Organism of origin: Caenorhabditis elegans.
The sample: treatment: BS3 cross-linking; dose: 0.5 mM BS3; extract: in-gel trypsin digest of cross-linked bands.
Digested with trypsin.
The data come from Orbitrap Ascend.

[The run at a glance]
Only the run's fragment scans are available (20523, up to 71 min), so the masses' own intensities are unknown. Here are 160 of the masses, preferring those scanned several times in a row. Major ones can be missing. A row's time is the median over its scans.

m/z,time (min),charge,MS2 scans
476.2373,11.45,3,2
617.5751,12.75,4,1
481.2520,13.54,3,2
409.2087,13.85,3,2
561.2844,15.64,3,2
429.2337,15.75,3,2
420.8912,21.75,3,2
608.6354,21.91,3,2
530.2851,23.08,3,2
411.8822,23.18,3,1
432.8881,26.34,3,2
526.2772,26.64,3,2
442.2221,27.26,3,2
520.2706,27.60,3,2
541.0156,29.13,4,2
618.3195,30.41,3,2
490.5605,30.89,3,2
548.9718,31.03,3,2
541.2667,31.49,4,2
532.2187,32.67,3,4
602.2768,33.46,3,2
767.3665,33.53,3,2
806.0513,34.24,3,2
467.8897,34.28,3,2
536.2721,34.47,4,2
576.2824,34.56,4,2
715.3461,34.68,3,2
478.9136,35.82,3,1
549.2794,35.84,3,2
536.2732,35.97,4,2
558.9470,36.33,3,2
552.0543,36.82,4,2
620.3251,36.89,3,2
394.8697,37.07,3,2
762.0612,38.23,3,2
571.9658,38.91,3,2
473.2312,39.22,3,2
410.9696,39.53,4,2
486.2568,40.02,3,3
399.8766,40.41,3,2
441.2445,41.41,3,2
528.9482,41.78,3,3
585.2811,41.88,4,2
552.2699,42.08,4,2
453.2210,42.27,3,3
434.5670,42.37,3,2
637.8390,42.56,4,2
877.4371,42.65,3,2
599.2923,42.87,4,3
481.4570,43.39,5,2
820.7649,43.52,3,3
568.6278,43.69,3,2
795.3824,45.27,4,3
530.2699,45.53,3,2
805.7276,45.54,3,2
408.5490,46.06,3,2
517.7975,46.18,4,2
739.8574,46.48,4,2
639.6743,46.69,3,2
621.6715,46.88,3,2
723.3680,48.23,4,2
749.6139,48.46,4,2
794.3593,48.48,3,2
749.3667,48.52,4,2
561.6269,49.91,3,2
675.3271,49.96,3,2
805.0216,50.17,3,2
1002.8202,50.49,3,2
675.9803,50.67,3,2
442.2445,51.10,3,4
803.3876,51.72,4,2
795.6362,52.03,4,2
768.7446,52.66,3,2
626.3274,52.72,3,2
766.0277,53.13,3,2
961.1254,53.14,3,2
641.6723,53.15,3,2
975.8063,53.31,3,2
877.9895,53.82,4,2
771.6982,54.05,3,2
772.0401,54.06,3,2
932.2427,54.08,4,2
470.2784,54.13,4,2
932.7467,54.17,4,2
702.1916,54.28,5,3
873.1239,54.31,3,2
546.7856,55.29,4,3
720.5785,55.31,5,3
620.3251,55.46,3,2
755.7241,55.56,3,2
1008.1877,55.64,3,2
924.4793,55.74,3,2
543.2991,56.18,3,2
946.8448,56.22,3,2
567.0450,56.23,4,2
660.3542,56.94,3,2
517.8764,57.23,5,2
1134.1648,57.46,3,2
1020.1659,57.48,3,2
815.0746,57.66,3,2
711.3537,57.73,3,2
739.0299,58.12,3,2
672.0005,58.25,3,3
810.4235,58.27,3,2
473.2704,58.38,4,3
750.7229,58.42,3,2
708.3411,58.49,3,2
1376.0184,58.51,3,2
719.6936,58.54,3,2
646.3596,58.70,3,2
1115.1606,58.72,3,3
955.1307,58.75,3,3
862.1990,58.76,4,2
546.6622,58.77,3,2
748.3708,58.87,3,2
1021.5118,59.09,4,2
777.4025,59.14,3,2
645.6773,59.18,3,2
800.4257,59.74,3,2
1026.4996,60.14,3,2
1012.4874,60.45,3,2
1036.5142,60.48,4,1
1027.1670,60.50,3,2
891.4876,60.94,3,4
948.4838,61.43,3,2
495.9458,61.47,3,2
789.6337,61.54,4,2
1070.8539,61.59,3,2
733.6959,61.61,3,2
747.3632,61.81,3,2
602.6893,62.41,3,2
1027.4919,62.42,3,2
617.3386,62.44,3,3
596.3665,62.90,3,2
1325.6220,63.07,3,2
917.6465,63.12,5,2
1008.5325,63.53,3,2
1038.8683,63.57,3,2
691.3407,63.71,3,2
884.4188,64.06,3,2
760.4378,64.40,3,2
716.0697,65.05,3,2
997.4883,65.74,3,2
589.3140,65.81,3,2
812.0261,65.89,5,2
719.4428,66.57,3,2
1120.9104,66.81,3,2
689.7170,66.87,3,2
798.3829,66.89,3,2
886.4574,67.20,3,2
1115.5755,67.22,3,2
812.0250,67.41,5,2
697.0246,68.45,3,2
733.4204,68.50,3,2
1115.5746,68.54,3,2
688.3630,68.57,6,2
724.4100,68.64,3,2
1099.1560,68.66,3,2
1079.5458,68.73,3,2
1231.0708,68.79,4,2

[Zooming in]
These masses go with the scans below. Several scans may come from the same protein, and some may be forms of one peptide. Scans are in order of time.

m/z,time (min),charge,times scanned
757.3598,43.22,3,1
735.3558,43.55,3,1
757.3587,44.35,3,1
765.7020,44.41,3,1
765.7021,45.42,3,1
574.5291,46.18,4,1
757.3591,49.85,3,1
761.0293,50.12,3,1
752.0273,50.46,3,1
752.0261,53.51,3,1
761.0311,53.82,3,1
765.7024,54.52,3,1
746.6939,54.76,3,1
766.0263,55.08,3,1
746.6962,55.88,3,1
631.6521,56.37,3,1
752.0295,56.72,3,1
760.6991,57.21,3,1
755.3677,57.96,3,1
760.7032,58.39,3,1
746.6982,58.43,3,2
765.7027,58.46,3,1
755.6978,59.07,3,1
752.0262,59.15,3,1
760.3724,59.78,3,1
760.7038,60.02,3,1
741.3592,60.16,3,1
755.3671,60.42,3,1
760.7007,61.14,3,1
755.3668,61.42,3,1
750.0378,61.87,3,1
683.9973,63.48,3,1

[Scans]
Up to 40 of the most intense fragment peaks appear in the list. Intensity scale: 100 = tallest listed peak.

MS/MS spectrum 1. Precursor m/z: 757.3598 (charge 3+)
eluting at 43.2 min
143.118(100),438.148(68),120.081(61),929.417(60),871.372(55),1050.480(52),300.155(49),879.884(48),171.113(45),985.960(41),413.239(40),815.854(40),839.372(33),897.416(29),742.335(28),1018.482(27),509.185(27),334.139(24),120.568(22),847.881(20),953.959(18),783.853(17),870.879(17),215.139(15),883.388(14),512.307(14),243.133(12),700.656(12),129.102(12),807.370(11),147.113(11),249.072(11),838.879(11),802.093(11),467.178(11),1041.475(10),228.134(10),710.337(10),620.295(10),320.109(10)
Proposed peptide: AVELVQM(ox)DEDKLM(diox)EAMIEK - 45%; or AVELVQM(ox)DEDKLMEAM(diox)IEK - 40%
From: Zinc finger protein sdc-3 (sdc-3, P34706)
Peak identities (best match):
| m/z | ion |
|---|---|
| 129.102 | y1-H2O |
| 143.118 | a2 |
| 147.113 | y1 |
| 171.113 | b2 |
| 215.139 | int(EL-CO) |
| 228.134 | int(VQ) |
| 243.133 | int(EL) |
| 300.155 | b3 |
| 413.239 | b4 |
| 512.307 | b5 |
| 620.295 | y10 2+ |
| 700.656 | y17 3+ |
| 742.335 | y12 2+ |
| 783.853 | y13-CH4SO 2+ |
| 815.854 | y13 2+ |
| 847.881 | y14-CH4SO 2+ |
| 870.879 | y14-H2O 2+ |
| 871.372 | y14-NH3 2+ |
| 879.884 | y14 2+ |
| 883.388 | y7 |
| 897.416 | y15-CH4SO 2+ |
| 929.417 | y15 2+ |
| 953.959 | y16-CH4SO 2+ |
| 985.960 | y16 2+ |
| 1018.482 | y17-CH4SO 2+ |
| 1041.475 | y17-H2O 2+ |
| 1050.480 | y17 2+ |

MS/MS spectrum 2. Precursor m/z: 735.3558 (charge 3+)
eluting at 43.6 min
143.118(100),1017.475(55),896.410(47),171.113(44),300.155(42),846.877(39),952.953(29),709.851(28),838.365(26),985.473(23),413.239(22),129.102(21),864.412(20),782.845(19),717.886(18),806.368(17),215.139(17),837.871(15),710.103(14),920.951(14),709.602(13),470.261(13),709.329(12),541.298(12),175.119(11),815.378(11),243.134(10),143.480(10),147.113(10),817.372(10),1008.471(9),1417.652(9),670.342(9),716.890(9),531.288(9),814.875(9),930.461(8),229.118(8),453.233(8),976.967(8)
Proposed peptide: AVELVQMDEDKLMEAMIE(-h2o)K - 10%; or AVELVQMDEDKLME(-h2o)AMIEK - 10%; or AVELVQMD(-h2o)EDKLMEAMIEK - 5%; or AVELVQMDED(-h2o)KLMEAMIEK - 5%
From: Zinc finger protein sdc-3 (sdc-3, P34706), if the peptide is right
Peak identities (best match):
| m/z | ion |
|---|---|
| 129.102 | y1-H2O |
| 143.118 | a2 |
| 147.113 | y1 |
| 171.113 | b2 |
| 215.139 | int(EL-CO) |
| 229.118 | int(VE) |
| 243.134 | int(EL) |
| 300.155 | b3 |
| 413.239 | b4 |
| 782.845 | y13 2+ |
| 815.378 | y7-H2O |
| 837.871 | y14-H2O 2+ |
| 838.365 | y14-NH3 2+ |
| 846.877 | y14 2+ |
| 896.410 | y15 2+ |
| 952.953 | y16 2+ |
| 1008.471 | y17-H2O 2+ |
| 1017.475 | y17 2+ |

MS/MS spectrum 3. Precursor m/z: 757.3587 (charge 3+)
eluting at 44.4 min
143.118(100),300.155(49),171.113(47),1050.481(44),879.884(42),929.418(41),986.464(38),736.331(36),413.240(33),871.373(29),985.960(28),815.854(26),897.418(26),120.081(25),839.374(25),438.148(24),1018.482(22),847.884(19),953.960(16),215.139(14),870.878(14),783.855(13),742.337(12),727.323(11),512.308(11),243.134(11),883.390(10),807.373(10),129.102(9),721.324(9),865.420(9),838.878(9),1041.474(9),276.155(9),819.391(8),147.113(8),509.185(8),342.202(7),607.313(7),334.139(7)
Proposed peptide: AVELVQM(ox)DEDKLM(diox)EAMIEK - 60%; or AVELVQM(ox)DEDKLMEAM(diox)IEK - 30%
From: Zinc finger protein sdc-3 (sdc-3, P34706)
Peak identities (best match):
| m/z | ion |
|---|---|
| 129.102 | y1-H2O |
| 143.118 | a2 |
| 147.113 | y1 |
| 171.113 | b2 |
| 215.139 | int(EL-CO) |
| 243.134 | int(EL) |
| 276.155 | y2 |
| 300.155 | b3 |
| 342.202 | int(VEL) |
| 413.240 | b4 |
| 512.308 | b5 |
| 742.337 | y12 2+ |
| 783.855 | y13-CH4SO 2+ |
| 815.854 | y13 2+ |
| 847.884 | y14-CH4SO 2+ |
| 870.878 | y14-H2O 2+ |
| 871.373 | y14-NH3 2+ |
| 879.884 | y14 2+ |
| 883.390 | y7 |
| 897.418 | y15-CH4SO 2+ |
| 929.418 | y15 2+ |
| 953.960 | y16-CH4SO 2+ |
| 985.960 | y16 2+ |
| 986.464 | y16 2+ iso1 |
| 1018.482 | y17-CH4SO 2+ |
| 1041.474 | y17-H2O 2+ |
| 1050.481 | y17 2+ |

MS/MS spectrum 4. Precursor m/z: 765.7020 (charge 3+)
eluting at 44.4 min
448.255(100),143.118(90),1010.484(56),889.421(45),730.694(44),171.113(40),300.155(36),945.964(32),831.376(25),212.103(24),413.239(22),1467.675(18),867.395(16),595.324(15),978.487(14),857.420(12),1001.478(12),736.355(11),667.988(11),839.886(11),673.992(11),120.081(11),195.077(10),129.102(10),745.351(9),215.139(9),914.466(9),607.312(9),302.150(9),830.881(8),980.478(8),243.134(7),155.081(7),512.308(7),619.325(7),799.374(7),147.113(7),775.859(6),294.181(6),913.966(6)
Proposed peptide: no confident match

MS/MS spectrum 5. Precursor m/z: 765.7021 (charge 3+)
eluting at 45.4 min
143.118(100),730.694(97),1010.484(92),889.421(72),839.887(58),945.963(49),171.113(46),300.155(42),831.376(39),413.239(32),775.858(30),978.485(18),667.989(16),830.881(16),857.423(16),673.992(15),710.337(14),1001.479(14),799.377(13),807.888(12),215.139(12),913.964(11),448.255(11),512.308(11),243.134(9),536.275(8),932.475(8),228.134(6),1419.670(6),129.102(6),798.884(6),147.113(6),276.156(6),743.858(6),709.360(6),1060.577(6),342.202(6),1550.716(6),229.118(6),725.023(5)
Proposed peptide: none found

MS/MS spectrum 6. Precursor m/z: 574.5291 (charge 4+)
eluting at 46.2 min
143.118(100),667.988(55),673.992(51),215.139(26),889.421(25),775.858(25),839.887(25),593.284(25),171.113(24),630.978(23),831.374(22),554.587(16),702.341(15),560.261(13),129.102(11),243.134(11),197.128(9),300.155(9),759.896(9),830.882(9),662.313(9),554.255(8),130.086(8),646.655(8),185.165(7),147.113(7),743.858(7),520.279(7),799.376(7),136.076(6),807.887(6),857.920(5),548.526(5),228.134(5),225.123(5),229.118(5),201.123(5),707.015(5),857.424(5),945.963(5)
Proposed peptide: AVELVQMDEDK(cam)LM(ox)EAMIEK - 15%; or AVELVQMDED(cam)KLM(ox)EAMIEK - 5%; or AVELVQMD(cam)EDKLM(ox)EAMIEK - 5%; or AVELVQMDE(cam)DKLM(ox)EAMIEK - 5%
From: Zinc finger protein sdc-3 (sdc-3, P34706), if the peptide is right
Peak identities (best match):
| m/z | ion |
|---|---|
| 129.102 | y1-H2O |
| 130.086 | y1-NH3 |
| 143.118 | a2 |
| 147.113 | y1 |
| 171.113 | b2 |
| 300.155 | b3 |
| 520.279 | y4 |
| 702.341 | y6-H2O |

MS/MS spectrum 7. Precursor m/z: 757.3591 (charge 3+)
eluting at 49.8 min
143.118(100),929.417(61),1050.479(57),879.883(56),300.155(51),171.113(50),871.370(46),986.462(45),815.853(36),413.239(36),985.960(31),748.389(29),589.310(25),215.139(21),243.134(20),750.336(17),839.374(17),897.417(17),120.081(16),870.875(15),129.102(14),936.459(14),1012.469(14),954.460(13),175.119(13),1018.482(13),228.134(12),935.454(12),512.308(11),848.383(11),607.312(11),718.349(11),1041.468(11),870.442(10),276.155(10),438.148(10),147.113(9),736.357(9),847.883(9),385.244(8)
Proposed peptide: AVELVQMDEDKLM(diox)EAM(ox)IEK - 90%
From: Zinc finger protein sdc-3 (sdc-3, P34706)
Peak identities:
| m/z | ion |
|---|---|
| 129.102 | y1-H2O |
| 143.118 | a2 |
| 147.113 | y1 |
| 171.113 | b2 |
| 215.139 | int(EL-CO) |
| 228.134 | int(VQ) |
| 243.134 | int(EL) |
| 276.155 | y2 |
| 300.155 | b3 |
| 385.244 | a4 |
| 413.239 | b4 |
| 512.308 | b5 |
| 607.312 | y5 |
| 718.349 | y6-H2O |
| 736.357 | y6 |
| 750.336 | y12 2+ |
| 815.853 | y13 2+ |
| 847.883 | y14-CH4SO 2+ |
| 848.383 | y14-CH4SO 2+ iso1 |
| 870.875 | y14-H2O 2+ |
| 871.370 | y14-NH3 2+ |
| 879.883 | y14 2+ |
| 897.417 | y15-CH4SO 2+ |
| 929.417 | y15 2+ |
| 985.960 | y16 2+ |
| 986.462 | y16 2+ iso1 |
| 1012.469 | y8 |
| 1018.482 | y17-CH4SO 2+ |
| 1041.468 | y17-H2O 2+ |
| 1050.479 | y17 2+ |

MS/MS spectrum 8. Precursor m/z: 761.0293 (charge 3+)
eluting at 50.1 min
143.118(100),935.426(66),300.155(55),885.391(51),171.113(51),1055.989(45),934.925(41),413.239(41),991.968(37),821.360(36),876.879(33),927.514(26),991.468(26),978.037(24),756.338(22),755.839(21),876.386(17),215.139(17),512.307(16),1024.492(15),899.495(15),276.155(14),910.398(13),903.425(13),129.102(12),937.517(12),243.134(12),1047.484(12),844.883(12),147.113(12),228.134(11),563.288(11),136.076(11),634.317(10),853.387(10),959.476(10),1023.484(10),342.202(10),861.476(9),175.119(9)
Proposed peptide: unknown

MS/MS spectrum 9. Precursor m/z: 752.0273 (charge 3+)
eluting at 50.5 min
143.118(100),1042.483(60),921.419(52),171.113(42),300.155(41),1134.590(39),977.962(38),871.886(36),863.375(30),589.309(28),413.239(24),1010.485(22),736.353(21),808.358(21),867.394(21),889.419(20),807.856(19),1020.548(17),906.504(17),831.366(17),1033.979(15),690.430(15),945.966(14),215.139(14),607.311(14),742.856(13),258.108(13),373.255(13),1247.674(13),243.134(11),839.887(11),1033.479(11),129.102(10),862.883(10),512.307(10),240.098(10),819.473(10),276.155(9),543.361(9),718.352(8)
Against scan 7, the neutral mass is about 16.00 Da lighter. Shared peaks include that scan's b2, b3, b4, b5, y2, y5 and y6. Shifted by that mass, divided by the ion's charge: that scan's y13 2+ to 807.856, y14 2+ to 871.886, y15 2+ to 921.419, y16 2+ to 977.962, y17 2+ to 1042.483.
Proposed peptide: AVELVQM(ox)DEDKLMEAM(ox)IEK - 95%
From: Zinc finger protein sdc-3 (sdc-3, P34706)
Peak identities:
| m/z | ion |
|---|---|
| 129.102 | y1-H2O |
| 143.118 | a2 |
| 171.113 | b2 |
| 215.139 | int(EL-CO) |
| 243.134 | int(EL) |
| 276.155 | y2 |
| 300.155 | b3 |
| 413.239 | b4 |
| 512.307 | b5 |
| 607.311 | y5 |
| 736.353 | y6 |
| 807.856 | y13 2+ |
| 808.358 | y13 2+ iso1 |
| 839.887 | y14-CH4SO 2+ |
| 862.883 | y14-H2O 2+ |
| 863.375 | y14-NH3 2+ |
| 867.394 | y7 |
| 871.886 | y14 2+ |
| 889.419 | y15-CH4SO 2+ |
| 921.419 | y15 2+ |
| 945.966 | y16-CH4SO 2+ |
| 977.962 | y16 2+ |
| 1010.485 | y17-CH4SO 2+ |
| 1033.479 | y17-H2O 2+ |
| 1033.979 | y17-H2O 2+ iso1 |
| 1042.483 | y17 2+ |

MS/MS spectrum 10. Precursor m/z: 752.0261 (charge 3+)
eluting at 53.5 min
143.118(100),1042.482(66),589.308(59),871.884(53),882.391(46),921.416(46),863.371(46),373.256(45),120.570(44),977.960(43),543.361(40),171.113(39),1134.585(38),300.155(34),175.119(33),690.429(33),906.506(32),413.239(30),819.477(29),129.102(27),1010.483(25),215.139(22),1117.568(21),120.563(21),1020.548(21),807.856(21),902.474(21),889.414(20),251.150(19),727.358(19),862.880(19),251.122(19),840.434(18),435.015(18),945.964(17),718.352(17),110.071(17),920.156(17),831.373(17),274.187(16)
Proposed peptide: AVELVQMDEDKLM(ox)EAM(ox)IEK - 45%; or AVELVQM(ox)DEDKLMEAM(ox)IEK - 25%; or AVELVQM(ox)DEDKLM(ox)EAMIEK - 15%
From: Zinc finger protein sdc-3 (sdc-3, P34706)
Peak identities (best match):
| m/z | ion |
|---|---|
| 129.102 | y1-H2O |
| 143.118 | a2 |
| 171.113 | b2 |
| 300.155 | b3 |
| 413.239 | b4 |
| 807.856 | y13 2+ |
| 862.880 | y14-H2O 2+ |
| 863.371 | y14-NH3 2+ |
| 871.884 | y14 2+ |
| 889.414 | y15-CH4SO 2+ |
| 921.416 | y15 2+ |
| 945.964 | y16-CH4SO 2+ |
| 977.960 | y16 2+ |
| 1010.483 | y17-CH4SO 2+ |
| 1042.482 | y17 2+ |

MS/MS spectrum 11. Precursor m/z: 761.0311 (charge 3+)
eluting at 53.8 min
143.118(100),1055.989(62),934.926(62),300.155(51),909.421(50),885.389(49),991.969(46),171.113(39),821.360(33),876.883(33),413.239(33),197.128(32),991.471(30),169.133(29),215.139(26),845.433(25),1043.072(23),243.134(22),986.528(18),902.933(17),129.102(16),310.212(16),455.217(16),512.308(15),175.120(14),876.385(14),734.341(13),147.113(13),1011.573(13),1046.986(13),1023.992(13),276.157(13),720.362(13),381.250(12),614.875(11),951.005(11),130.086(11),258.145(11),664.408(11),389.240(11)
Proposed peptide: not identified

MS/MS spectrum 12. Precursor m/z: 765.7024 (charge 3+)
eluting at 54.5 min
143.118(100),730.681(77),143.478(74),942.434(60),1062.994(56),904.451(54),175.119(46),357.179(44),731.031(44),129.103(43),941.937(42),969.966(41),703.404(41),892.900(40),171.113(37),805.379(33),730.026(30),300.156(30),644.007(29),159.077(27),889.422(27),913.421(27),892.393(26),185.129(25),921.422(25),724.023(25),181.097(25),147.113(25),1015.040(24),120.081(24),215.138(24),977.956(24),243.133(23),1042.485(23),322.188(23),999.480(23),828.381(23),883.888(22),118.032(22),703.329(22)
Proposed peptide: no confident match

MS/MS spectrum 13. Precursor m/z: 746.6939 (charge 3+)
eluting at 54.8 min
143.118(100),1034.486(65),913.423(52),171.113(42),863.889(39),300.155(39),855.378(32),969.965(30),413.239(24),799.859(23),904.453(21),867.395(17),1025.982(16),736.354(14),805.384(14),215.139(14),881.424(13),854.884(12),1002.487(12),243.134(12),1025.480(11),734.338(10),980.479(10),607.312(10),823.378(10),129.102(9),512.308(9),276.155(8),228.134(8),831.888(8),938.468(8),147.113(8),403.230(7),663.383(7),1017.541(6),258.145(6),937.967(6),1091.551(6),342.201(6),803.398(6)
Compared with scan 9, this peptide measures about 16.00 Da lighter. The peaks in common include scan 9's b2, b3, b4, b5, y2, y5, y6 and y7. Moved by the same mass, divided by the ion's charge: that scan's y13 2+ to 799.859, y14 2+ to 863.889, y15 2+ to 913.423, y16 2+ to 969.965, y17 2+ to 1034.486.
Proposed peptide: AVELVQMDEDKLMEAM(ox)IEK - 99%
From: Zinc finger protein sdc-3 (sdc-3, P34706)
Peak identities:
| m/z | ion |
|---|---|
| 129.102 | y1-H2O |
| 143.118 | a2 |
| 147.113 | y1 |
| 171.113 | b2 |
| 215.139 | int(EL-CO) |
| 228.134 | int(VQ) |
| 243.134 | int(EL) |
| 258.145 | y2-H2O |
| 276.155 | y2 |
| 300.155 | b3 |
| 342.201 | int(VEL) |
| 413.239 | b4 |
| 512.308 | b5 |
| 607.312 | y5 |
| 734.338 | y12 2+ |
| 736.354 | y6 |
| 799.859 | y13 2+ |
| 803.398 | y7-CH4SO |
| 831.888 | y14-CH4SO 2+ |
| 854.884 | y14-H2O 2+ |
| 855.378 | y14-NH3 2+ |
| 863.889 | y14 2+ |
| 867.395 | y7 |
| 881.424 | y15-CH4SO 2+ |
| 913.423 | y15 2+ |
| 937.967 | y16-CH4SO 2+ |
| 938.468 | y16-CH4SO 2+ iso1 |
| 969.965 | y16 2+ |
| 980.479 | y8 |
| 1002.487 | y17-CH4SO 2+ |
| 1025.480 | y17-H2O 2+ |
| 1025.982 | y17-NH3 2+ |
| 1034.486 | y17 2+ |
| 1091.551 | y9-NH3 |

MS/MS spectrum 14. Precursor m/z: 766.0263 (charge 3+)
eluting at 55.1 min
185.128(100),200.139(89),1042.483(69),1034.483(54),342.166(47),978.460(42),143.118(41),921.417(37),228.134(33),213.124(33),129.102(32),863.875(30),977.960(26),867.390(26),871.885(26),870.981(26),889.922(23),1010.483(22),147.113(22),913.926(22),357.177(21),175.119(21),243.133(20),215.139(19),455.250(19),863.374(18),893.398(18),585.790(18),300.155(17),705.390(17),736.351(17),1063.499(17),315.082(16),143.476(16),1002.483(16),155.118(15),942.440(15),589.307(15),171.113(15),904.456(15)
Proposed peptide: AVELVQMDEDK(cm)LMEAM(ox)IEK - 30%
From: Zinc finger protein sdc-3 (sdc-3, P34706), if the peptide is right
Peak identities:
| m/z | ion |
|---|---|
| 129.102 | y1-H2O |
| 143.118 | a2 |
| 147.113 | y1 |
| 171.113 | b2 |
| 300.155 | b3 |
| 589.307 | y5-H2O |
| 736.351 | y6 |
| 867.390 | y7 |
| 871.885 | b15-H2O 2+ |
| 942.440 | y15 2+ |
| 1063.499 | y17 2+ |

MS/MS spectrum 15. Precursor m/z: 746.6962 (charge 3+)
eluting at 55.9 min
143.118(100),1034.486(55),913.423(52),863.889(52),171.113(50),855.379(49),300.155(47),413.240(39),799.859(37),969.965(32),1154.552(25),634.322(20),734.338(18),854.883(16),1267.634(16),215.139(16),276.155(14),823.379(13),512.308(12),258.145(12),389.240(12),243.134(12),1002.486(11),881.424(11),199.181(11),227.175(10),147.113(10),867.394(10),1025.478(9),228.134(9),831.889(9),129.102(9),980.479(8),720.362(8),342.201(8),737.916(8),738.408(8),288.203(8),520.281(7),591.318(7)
The same precursor as scan 13. A modification may sit on another residue here, which would move the fragments between the two sites. The peaks in common include scan 13's y7, y8, y12 2+, y13 2+, y14 2+, y15 2+, y16 2+ and y17 2+.
Proposed peptide: AVELVQMDEDKLM(ox)EAMIEK - 99%
From: Zinc finger protein sdc-3 (sdc-3, P34706)
Peak identities:
| m/z | ion |
|---|---|
| 129.102 | y1-H2O |
| 143.118 | a2 |
| 147.113 | y1 |
| 171.113 | b2 |
| 215.139 | int(EL-CO) |
| 228.134 | int(VQ) |
| 243.134 | int(EL) |
| 258.145 | y2-H2O |
| 276.155 | y2 |
| 300.155 | b3 |
| 342.201 | int(VEL) |
| 389.240 | y3 |
| 413.240 | b4 |
| 512.308 | b5 |
| 520.281 | y4 |
| 591.318 | y5 |
| 720.362 | y6 |
| 734.338 | y12 2+ |
| 799.859 | y13 2+ |
| 831.889 | y14-CH4SO 2+ |
| 854.883 | y14-H2O 2+ |
| 855.379 | y14-NH3 2+ |
| 863.889 | y14 2+ |
| 867.394 | y7 |
| 881.424 | y15-CH4SO 2+ |
| 913.423 | y15 2+ |
| 969.965 | y16 2+ |
| 980.479 | y8 |
| 1002.486 | y17-CH4SO 2+ |
| 1025.478 | y17-H2O 2+ |
| 1034.486 | y17 2+ |

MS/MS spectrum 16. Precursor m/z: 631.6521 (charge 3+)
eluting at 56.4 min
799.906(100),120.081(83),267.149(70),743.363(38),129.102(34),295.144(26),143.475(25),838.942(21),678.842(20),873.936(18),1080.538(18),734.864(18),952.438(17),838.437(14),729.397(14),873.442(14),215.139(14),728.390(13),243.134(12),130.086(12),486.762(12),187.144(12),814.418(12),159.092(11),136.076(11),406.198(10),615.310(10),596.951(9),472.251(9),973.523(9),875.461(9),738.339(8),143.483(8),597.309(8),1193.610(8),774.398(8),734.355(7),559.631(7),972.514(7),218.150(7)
Proposed peptide: FFIEYLKDVNENYAK - 99%
From: Zinc finger protein sdc-3 (sdc-3, P34706)
Peak identities:
| m/z | ion |
|---|---|
| 120.081 | immonium F |
| 129.102 | y1-H2O |
| 130.086 | y1-NH3 |
| 136.076 | immonium Y |
| 215.139 | int(IE-CO) |
| 218.150 | y2 |
| 243.134 | int(IE) |
| 267.149 | a2 |
| 295.144 | b2 |
| 406.198 | int(IEY) |
| 597.309 | y10 2+ |
| 678.842 | y11 2+ |
| 734.355 | y12-H2O 2+ |
| 738.339 | y6 |
| 743.363 | y12 2+ |
| 799.906 | y13 2+ |
| 873.442 | y14 2+ |
| 952.438 | y8 |
| 1080.538 | y9 |
| 1193.610 | y10 |

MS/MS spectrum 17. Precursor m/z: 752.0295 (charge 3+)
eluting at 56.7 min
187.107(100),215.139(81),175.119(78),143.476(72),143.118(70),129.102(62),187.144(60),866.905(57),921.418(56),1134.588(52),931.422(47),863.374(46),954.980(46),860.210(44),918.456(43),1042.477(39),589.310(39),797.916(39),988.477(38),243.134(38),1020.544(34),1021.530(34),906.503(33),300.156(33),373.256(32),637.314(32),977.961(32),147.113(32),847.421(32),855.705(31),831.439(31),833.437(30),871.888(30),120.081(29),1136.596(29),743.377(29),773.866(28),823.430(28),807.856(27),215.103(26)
Proposed peptide: AVELVQMDEDKLM(diox)EAMIEK - 20%; or AVELVQMDEDKLMEAM(diox)IEK - 15%; or AVELVQM(diox)DEDKLMEAMIEK - 5%
From: Zinc finger protein sdc-3 (sdc-3, P34706), if the peptide is right
Peak identities (best match):
| m/z | ion |
|---|---|
| 129.102 | y1-H2O |
| 143.118 | a2 |
| 147.113 | y1 |
| 300.156 | b3 |
| 807.856 | y13 2+ |
| 863.374 | y14-NH3 2+ |
| 871.888 | y14 2+ |
| 921.418 | y15 2+ |
| 977.961 | y16 2+ |
| 1042.477 | y17 2+ |

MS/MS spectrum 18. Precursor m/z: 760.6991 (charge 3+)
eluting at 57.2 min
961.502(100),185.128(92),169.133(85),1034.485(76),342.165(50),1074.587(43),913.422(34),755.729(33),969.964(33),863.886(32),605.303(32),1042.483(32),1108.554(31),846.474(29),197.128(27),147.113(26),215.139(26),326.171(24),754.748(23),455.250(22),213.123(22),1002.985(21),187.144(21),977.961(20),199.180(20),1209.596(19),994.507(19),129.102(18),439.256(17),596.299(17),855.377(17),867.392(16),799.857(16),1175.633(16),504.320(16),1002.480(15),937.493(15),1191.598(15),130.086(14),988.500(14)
Proposed peptide: (ac)-AVELVQMDEDKLMEAM(ox)IEK - 45%; or (ac)-AVELVQMDEDKLM(ox)EAMIEK - 40%
From: Zinc finger protein sdc-3 (sdc-3, P34706), if the peptide is right
Peak identities (best match):
| m/z | ion |
|---|---|
| 129.102 | y1-H2O |
| 130.086 | y1-NH3 |
| 147.113 | y1 |
| 185.128 | a2 |
| 213.123 | b2 |
| 342.165 | b3 |
| 455.250 | b4 |
| 799.857 | y13 2+ |
| 855.377 | y14-NH3 2+ |
| 863.886 | y14 2+ |
| 867.392 | y7 |
| 913.422 | y15 2+ |
| 969.964 | y16 2+ |
| 1002.480 | y17-CH4SO 2+ |
| 1002.985 | y17-CH4SO 2+ iso1 |
| 1034.485 | y17 2+ |

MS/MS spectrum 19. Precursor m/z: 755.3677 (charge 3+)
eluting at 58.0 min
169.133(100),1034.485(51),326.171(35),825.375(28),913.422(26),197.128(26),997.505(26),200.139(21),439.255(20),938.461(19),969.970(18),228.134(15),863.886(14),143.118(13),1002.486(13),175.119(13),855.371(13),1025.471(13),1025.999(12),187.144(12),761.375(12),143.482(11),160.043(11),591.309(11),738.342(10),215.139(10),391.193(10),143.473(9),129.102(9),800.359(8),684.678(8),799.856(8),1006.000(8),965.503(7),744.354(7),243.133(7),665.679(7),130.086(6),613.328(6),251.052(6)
Proposed peptide: (+26)-AVELVQMDEDKLM(ox)EAMIEK - 25%; or (+26)-AVELVQM(ox)DEDKLMEAMIEK - 10%
From: Zinc finger protein sdc-3 (sdc-3, P34706), if the peptide is right
Peak identities (best match):
| m/z | ion |
|---|---|
| 129.102 | y1-H2O |
| 130.086 | y1-NH3 |
| 169.133 | a2 |
| 197.128 | b2 |
| 200.139 | int(VQ-CO) |
| 215.139 | int(EL-CO) |
| 228.134 | int(VQ) |
| 243.133 | int(EL) |
| 326.171 | b3 |
| 439.255 | b4 |
| 799.856 | y13 2+ |
| 800.359 | y13 2+ iso1 |
| 855.371 | y14-NH3 2+ |
| 863.886 | y14 2+ |
| 913.422 | y15 2+ |
| 969.970 | y16 2+ |
| 1002.486 | y17-CH4SO 2+ |
| 1025.471 | y17-H2O 2+ |
| 1034.485 | y17 2+ |

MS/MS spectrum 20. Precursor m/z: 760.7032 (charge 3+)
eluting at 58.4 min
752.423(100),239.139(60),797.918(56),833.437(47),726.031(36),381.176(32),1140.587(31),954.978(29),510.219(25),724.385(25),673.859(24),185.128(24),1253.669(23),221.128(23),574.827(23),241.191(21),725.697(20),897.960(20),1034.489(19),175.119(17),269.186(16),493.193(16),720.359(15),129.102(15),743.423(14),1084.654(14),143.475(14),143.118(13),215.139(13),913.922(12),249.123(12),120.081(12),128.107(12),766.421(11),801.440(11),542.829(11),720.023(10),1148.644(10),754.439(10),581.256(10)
Proposed peptide: none found

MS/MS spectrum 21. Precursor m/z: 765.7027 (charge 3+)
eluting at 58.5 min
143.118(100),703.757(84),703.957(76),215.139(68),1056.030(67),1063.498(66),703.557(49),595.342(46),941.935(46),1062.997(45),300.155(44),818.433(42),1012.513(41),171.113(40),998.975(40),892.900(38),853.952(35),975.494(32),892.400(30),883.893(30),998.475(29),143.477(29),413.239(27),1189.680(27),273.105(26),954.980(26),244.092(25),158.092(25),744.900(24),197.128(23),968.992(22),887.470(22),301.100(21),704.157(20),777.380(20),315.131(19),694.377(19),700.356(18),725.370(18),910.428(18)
Proposed peptide: AVELVQMDEDKLM(ox)EAMIE(cam)K - 15%; or AVELVQM(ox)DEDKLMEAM(cam)IEK - 10%; or AVELVQM(ox)DEDKLME(cam)AMIEK - 5%; or AVELVQM(ox)DEDKLMEAMIE(cam)K - 5%
From: Zinc finger protein sdc-3 (sdc-3, P34706), if the peptide is right
Peak identities (best match):
| m/z | ion |
|---|---|
| 143.118 | a2 |
| 171.113 | b2 |
| 300.155 | b3 |
| 413.239 | b4 |
| 777.380 | y6 |
| 883.893 | y14-NH3 2+ |
| 892.400 | y14 2+ |
| 892.900 | y14 2+ iso1 |
| 941.935 | y15 2+ |
| 998.475 | y16 2+ |
| 998.975 | y16 2+ iso1 |
| 1062.997 | y17 2+ |
| 1063.498 | y17 2+ iso1 |

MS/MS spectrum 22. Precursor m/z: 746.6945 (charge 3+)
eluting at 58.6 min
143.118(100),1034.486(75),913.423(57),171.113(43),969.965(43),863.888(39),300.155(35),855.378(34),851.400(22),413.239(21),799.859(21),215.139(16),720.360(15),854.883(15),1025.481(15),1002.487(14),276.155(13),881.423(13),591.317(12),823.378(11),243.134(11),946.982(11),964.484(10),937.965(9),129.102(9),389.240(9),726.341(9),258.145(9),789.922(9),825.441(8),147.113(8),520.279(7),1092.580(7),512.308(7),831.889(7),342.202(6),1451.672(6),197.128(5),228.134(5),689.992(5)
Same precursor as scan 13, but 4 min later. A modification may sit on another residue here, which would move the fragments between the two sites. Recurring here: scan 13's b5, y1, y2, y13 2+, y14 2+, y15 2+, y16 2+ and y17 2+.
Proposed peptide: AVELVQM(ox)DEDKLMEAMIEK - 99%
From: Zinc finger protein sdc-3 (sdc-3, P34706)
Peak identities:
| m/z | ion |
|---|---|
| 129.102 | y1-H2O |
| 143.118 | a2 |
| 147.113 | y1 |
| 171.113 | b2 |
| 215.139 | int(EL-CO) |
| 228.134 | int(VQ) |
| 243.134 | int(EL) |
| 258.145 | y2-H2O |
| 276.155 | y2 |
| 300.155 | b3 |
| 342.202 | int(VEL) |
| 389.240 | y3 |
| 413.239 | b4 |
| 512.308 | b5 |
| 520.279 | y4 |
| 591.317 | y5 |
| 689.992 | y17 3+ |
| 720.360 | y6 |
| 726.341 | y12 2+ |
| 799.859 | y13 2+ |
| 831.889 | y14-CH4SO 2+ |
| 851.400 | y7 |
| 854.883 | y14-H2O 2+ |
| 855.378 | y14-NH3 2+ |
| 863.888 | y14 2+ |
| 881.423 | y15-CH4SO 2+ |
| 913.423 | y15 2+ |
| 937.965 | y16-CH4SO 2+ |
| 964.484 | y8 |
| 969.965 | y16 2+ |
| 1002.487 | y17-CH4SO 2+ |
| 1025.481 | y17-H2O 2+ |
| 1034.486 | y17 2+ |
| 1092.580 | y9 |
| 1451.672 | y12 |

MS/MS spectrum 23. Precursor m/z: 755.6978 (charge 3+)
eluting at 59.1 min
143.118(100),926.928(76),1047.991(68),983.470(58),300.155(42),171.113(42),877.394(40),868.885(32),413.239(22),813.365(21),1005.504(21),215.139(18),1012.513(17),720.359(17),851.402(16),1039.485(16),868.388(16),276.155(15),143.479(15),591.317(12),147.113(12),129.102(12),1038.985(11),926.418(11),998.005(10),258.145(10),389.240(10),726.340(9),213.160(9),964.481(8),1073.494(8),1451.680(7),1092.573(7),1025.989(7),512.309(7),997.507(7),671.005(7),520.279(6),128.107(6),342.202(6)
Proposed peptide: unassigned

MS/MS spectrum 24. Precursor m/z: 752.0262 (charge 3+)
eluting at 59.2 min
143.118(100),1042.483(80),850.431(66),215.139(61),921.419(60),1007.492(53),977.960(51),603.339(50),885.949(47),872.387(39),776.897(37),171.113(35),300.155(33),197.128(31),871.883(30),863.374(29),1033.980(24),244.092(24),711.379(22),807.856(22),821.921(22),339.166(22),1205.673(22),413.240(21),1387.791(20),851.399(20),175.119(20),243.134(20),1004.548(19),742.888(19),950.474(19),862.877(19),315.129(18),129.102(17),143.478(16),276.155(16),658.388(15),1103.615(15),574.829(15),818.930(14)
Proposed peptide: AVELVQMDEDKLM(ox)EAM(ox)IEK - 40%; or AVELVQM(ox)DEDKLM(ox)EAMIEK - 35%; or AVELVQM(ox)DEDKLMEAM(ox)IEK - 10%
From: Zinc finger protein sdc-3 (sdc-3, P34706)
Peak identities (best match):
| m/z | ion |
|---|---|
| 129.102 | y1-H2O |
| 143.118 | a2 |
| 171.113 | b2 |
| 215.139 | int(EL-CO) |
| 243.134 | int(EL) |
| 276.155 | y2 |
| 300.155 | b3 |
| 413.240 | b4 |
| 807.856 | y13 2+ |
| 862.877 | y14-H2O 2+ |
| 863.374 | y14-NH3 2+ |
| 871.883 | y14 2+ |
| 872.387 | y14 2+ iso1 |
| 921.419 | y15 2+ |
| 977.960 | y16 2+ |
| 1042.483 | y17 2+ |

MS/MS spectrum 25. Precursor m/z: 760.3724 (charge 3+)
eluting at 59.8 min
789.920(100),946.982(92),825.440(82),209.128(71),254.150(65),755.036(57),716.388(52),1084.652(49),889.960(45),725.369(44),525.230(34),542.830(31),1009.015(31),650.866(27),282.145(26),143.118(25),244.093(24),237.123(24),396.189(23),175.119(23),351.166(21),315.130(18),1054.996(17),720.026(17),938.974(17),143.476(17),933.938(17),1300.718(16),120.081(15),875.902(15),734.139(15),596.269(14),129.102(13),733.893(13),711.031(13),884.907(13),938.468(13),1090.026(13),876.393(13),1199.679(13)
Proposed peptide: none found

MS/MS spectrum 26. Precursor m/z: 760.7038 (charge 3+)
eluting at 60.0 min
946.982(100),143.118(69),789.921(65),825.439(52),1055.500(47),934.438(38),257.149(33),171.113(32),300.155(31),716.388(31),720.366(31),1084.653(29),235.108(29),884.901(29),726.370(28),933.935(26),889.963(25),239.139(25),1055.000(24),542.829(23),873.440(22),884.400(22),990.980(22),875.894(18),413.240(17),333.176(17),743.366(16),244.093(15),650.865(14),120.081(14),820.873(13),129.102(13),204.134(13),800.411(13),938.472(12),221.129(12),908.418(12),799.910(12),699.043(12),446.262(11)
Proposed peptide: unknown

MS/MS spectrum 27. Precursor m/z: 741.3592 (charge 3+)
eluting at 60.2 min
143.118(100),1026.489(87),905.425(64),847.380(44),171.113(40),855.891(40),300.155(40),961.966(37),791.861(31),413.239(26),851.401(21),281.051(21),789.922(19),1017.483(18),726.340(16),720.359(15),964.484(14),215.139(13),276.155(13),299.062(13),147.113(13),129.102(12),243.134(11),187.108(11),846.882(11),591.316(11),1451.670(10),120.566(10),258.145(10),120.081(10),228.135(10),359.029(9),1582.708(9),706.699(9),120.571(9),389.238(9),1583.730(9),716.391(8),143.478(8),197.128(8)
Against scan 13, this peptide measures about 16.00 Da lighter. Shared peaks include scan 13's b2, b3, b4, y1 and y2. Moved by the same mass, divided by the ion's charge: scan 13's y5 to 591.316, y6 to 720.359, y7 to 851.401, y8 to 964.484, y12 2+ to 726.340.
Proposed peptide: AVELVQMDEDKLMEAMIEK - 90%
From: Zinc finger protein sdc-3 (sdc-3, P34706)
Peak identities:
| m/z | ion |
|---|---|
| 129.102 | y1-H2O |
| 143.118 | a2 |
| 147.113 | y1 |
| 171.113 | b2 |
| 215.139 | int(EL-CO) |
| 228.135 | int(VQ) |
| 243.134 | int(EL) |
| 258.145 | y2-H2O |
| 276.155 | y2 |
| 300.155 | b3 |
| 389.238 | y3 |
| 413.239 | b4 |
| 591.316 | y5 |
| 720.359 | y6 |
| 726.340 | y12 2+ |
| 791.861 | y13 2+ |
| 846.882 | y14-H2O 2+ |
| 847.380 | y14-NH3 2+ |
| 851.401 | y7 |
| 855.891 | y14 2+ |
| 905.425 | y15 2+ |
| 961.966 | y16 2+ |
| 964.484 | y8 |
| 1017.483 | y17-H2O 2+ |
| 1026.489 | y17 2+ |
| 1451.670 | y12 |
| 1582.708 | y13 |

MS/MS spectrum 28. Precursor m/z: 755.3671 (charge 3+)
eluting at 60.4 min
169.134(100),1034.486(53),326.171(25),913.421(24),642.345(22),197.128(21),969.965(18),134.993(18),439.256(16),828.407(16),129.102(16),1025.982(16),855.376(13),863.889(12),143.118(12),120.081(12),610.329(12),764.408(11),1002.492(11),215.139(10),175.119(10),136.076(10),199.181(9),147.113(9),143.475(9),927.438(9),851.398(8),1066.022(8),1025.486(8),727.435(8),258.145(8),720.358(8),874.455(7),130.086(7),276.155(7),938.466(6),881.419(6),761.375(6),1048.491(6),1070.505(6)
Proposed peptide: (+26)-AVELVQM(ox)DEDKLMEAMIEK - 30%
From: Zinc finger protein sdc-3 (sdc-3, P34706), if the peptide is right
Peak identities:
| m/z | ion |
|---|---|
| 129.102 | y1-H2O |
| 130.086 | y1-NH3 |
| 147.113 | y1 |
| 169.134 | a2 |
| 197.128 | b2 |
| 258.145 | y2-H2O |
| 276.155 | y2 |
| 326.171 | b3 |
| 439.256 | b4 |
| 720.358 | y6 |
| 851.398 | y7 |
| 855.376 | y14-NH3 2+ |
| 863.889 | y14 2+ |
| 881.419 | y15-CH4SO 2+ |
| 913.421 | y15 2+ |
| 969.965 | y16 2+ |
| 1002.492 | y17-CH4SO 2+ |
| 1025.486 | y17-H2O 2+ |
| 1025.982 | y17-NH3 2+ |
| 1034.486 | y17 2+ |

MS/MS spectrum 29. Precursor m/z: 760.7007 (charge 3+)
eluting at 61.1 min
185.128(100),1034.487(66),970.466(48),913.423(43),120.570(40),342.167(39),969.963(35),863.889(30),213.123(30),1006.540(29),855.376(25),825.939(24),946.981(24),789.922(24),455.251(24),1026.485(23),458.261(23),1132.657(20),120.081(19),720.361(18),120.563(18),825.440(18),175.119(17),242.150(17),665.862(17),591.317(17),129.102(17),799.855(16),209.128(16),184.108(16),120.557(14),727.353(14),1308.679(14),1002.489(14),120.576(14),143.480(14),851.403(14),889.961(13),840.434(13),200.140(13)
Proposed peptide: (ac)-AVELVQM(ox)DEDKLMEAMIEK - 30%
From: Zinc finger protein sdc-3 (sdc-3, P34706), if the peptide is right
Peak identities:
| m/z | ion |
|---|---|
| 129.102 | y1-H2O |
| 185.128 | a2 |
| 213.123 | b2 |
| 342.167 | b3 |
| 455.251 | b4 |
| 591.317 | y5 |
| 720.361 | y6 |
| 799.855 | y13 2+ |
| 851.403 | y7 |
| 855.376 | y14-NH3 2+ |
| 863.889 | y14 2+ |
| 913.423 | y15 2+ |
| 969.963 | y16 2+ |
| 970.466 | y16 2+ iso1 |
| 1002.489 | y17-CH4SO 2+ |
| 1034.487 | y17 2+ |

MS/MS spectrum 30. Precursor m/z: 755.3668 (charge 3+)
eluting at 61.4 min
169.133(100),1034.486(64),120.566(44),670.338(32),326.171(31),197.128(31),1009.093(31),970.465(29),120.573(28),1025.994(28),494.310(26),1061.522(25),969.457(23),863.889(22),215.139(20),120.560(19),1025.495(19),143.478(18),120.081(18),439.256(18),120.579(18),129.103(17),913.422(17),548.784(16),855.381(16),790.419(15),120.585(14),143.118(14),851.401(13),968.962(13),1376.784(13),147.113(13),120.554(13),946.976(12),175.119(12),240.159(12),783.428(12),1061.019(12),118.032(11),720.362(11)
Proposed peptide: (+26)-AVELVQM(ox)DEDKLMEAMIEK - 30%
From: Zinc finger protein sdc-3 (sdc-3, P34706), if the peptide is right
Peak identities:
| m/z | ion |
|---|---|
| 129.103 | y1-H2O |
| 147.113 | y1 |
| 169.133 | a2 |
| 197.128 | b2 |
| 326.171 | b3 |
| 439.256 | b4 |
| 720.362 | y6 |
| 851.401 | y7 |
| 855.381 | y14-NH3 2+ |
| 863.889 | y14 2+ |
| 913.422 | y15 2+ |
| 1034.486 | y17 2+ |

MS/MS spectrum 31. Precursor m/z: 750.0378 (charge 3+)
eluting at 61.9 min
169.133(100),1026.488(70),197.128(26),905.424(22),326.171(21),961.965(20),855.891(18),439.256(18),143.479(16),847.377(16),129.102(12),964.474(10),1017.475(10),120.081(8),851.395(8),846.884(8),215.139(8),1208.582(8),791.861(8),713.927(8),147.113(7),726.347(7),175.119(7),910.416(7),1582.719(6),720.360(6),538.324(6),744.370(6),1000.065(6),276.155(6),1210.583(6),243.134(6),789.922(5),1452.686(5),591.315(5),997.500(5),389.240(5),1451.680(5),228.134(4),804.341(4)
Against scan 27, this peptide measures about 26.04 Da heavier. The peaks in common include scan 27's y12, y12 2+, y13, y13 2+, y14 2+, y15 2+, y16 2+ and y17 2+.
Proposed peptide: (+26)-AVELVQMDEDKLMEAMIEK - 80%
From: Zinc finger protein sdc-3 (sdc-3, P34706), if the peptide is right
Peak identities:
| m/z | ion |
|---|---|
| 129.102 | y1-H2O |
| 147.113 | y1 |
| 169.133 | a2 |
| 197.128 | b2 |
| 215.139 | int(EL-CO) |
| 228.134 | int(VQ) |
| 243.134 | int(EL) |
| 276.155 | y2 |
| 326.171 | b3 |
| 389.240 | y3 |
| 439.256 | b4 |
| 538.324 | b5 |
| 591.315 | y5 |
| 720.360 | y6 |
| 726.347 | y12 2+ |
| 791.861 | y13 2+ |
| 846.884 | y14-H2O 2+ |
| 847.377 | y14-NH3 2+ |
| 851.395 | y7 |
| 855.891 | y14 2+ |
| 905.424 | y15 2+ |
| 961.965 | y16 2+ |
| 1017.475 | y17-H2O 2+ |
| 1026.488 | y17 2+ |
| 1451.680 | y12 |
| 1452.686 | y12 iso1 |
| 1582.719 | y13 |

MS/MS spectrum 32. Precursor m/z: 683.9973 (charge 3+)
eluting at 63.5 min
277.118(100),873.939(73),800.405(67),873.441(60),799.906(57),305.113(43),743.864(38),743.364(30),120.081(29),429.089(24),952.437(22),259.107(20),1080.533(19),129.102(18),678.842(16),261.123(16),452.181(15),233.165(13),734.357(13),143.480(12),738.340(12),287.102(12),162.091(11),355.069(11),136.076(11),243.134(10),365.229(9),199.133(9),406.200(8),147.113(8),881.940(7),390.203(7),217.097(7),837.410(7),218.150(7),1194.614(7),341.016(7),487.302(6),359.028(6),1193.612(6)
Against scan 16, the neutral mass is about 157.04 Da heavier. Shared peaks include that scan's y6, y8, y9, y10, y11 2+, y12 2+, y13 2+ and y14 2+. Moved by the same mass: scan 16's b2 to 452.181 (b3 here).
Proposed peptide: (ac)-DFFIEYLKDVNENYAK - 75%
From: Zinc finger protein sdc-3 (sdc-3, P34706), if the peptide is right
Peak identities:
| m/z | ion |
|---|---|
| 120.081 | immonium F |
| 129.102 | y1-H2O |
| 136.076 | immonium Y |
| 147.113 | y1 |
| 218.150 | y2 |
| 243.134 | int(IE) |
| 277.118 | a2 |
| 287.102 | b2-H2O |
| 305.113 | b2 |
| 390.203 | int(FIE) |
| 406.200 | int(IEY) |
| 452.181 | b3 |
| 678.842 | y11 2+ |
| 734.357 | y12-H2O 2+ |
| 738.340 | y6 |
| 743.364 | y12 2+ |
| 743.864 | y12 2+ iso1 |
| 799.906 | y13 2+ |
| 800.405 | y13 2+ iso1 |
| 837.410 | y7 |
| 873.441 | y14 2+ |
| 873.939 | y14 2+ iso1 |
| 952.437 | y8 |
| 1080.533 | y9 |
| 1193.612 | y10 |
| 1194.614 | y10 iso1 |

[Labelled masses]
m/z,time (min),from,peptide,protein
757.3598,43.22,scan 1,AVELVQM(ox)DEDKLM(diox)EAMIEK (site uncertain),sdc-3
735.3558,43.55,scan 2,AVELVQMDEDKLMEAMIE(-h2o)K (only a guess),"sdc-3, if the peptide is right"
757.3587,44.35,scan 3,AVELVQM(ox)DEDKLM(diox)EAMIEK (site uncertain),sdc-3
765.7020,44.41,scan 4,no label,-
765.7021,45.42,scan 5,no label,-
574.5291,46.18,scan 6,AVELVQMDEDK(cam)LM(ox)EAMIEK (only a guess),"sdc-3, if the peptide is right"
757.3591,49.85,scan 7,AVELVQMDEDKLM(diox)EAM(ox)IEK,sdc-3
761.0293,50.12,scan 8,no label,-
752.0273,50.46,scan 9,AVELVQM(ox)DEDKLMEAM(ox)IEK,sdc-3
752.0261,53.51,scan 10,AVELVQMDEDKLM(ox)EAM(ox)IEK (site uncertain),sdc-3
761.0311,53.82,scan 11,no label,-
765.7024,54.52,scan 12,no label,-
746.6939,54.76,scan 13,AVELVQMDEDKLMEAM(ox)IEK,sdc-3
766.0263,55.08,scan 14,AVELVQMDEDK(cm)LMEAM(ox)IEK (only a guess),"sdc-3, if the peptide is right"
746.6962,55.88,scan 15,AVELVQMDEDKLM(ox)EAMIEK,sdc-3
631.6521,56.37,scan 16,FFIEYLKDVNENYAK,sdc-3
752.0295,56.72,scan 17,AVELVQMDEDKLM(diox)EAMIEK (only a guess),"sdc-3, if the peptide is right"
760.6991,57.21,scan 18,(ac)-AVELVQMDEDKLMEAM(ox)IEK (only a guess),"sdc-3, if the peptide is right"
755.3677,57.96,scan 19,(+26)-AVELVQMDEDKLM(ox)EAMIEK (only a guess),"sdc-3, if the peptide is right"
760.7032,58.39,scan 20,no label,-
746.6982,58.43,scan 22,AVELVQM(ox)DEDKLMEAMIEK,sdc-3
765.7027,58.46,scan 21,AVELVQMDEDKLM(ox)EAMIE(cam)K (only a guess),"sdc-3, if the peptide is right"
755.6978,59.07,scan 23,no label,-
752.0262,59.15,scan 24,AVELVQMDEDKLM(ox)EAM(ox)IEK (site uncertain),sdc-3
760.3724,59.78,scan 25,no label,-
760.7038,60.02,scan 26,no label,-
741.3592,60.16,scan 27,AVELVQMDEDKLMEAMIEK,sdc-3
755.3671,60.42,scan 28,(+26)-AVELVQM(ox)DEDKLMEAMIEK (only a guess),"sdc-3, if the peptide is right"
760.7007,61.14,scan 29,(ac)-AVELVQM(ox)DEDKLMEAMIEK (only a guess),"sdc-3, if the peptide is right"
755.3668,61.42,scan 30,(+26)-AVELVQM(ox)DEDKLMEAMIEK (only a guess),"sdc-3, if the peptide is right"
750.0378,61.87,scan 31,(+26)-AVELVQMDEDKLMEAMIEK (uncertain),"sdc-3, if the peptide is right"
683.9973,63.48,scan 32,(ac)-DFFIEYLKDVNENYAK (uncertain),"sdc-3, if the peptide is right"

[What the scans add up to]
- Scans 1, 3, 7, 9, 10, 13, 15, 16, 22, 24 and 27: 2 peptides of Zinc finger protein sdc-3 (sdc-3, P34706). These scans cover residues 2020-2053 of its 2150 residues. Scans 2, 6, 14, 17, 18, 19, 21, 28, 29, 30, 31 and 32 may belong here too.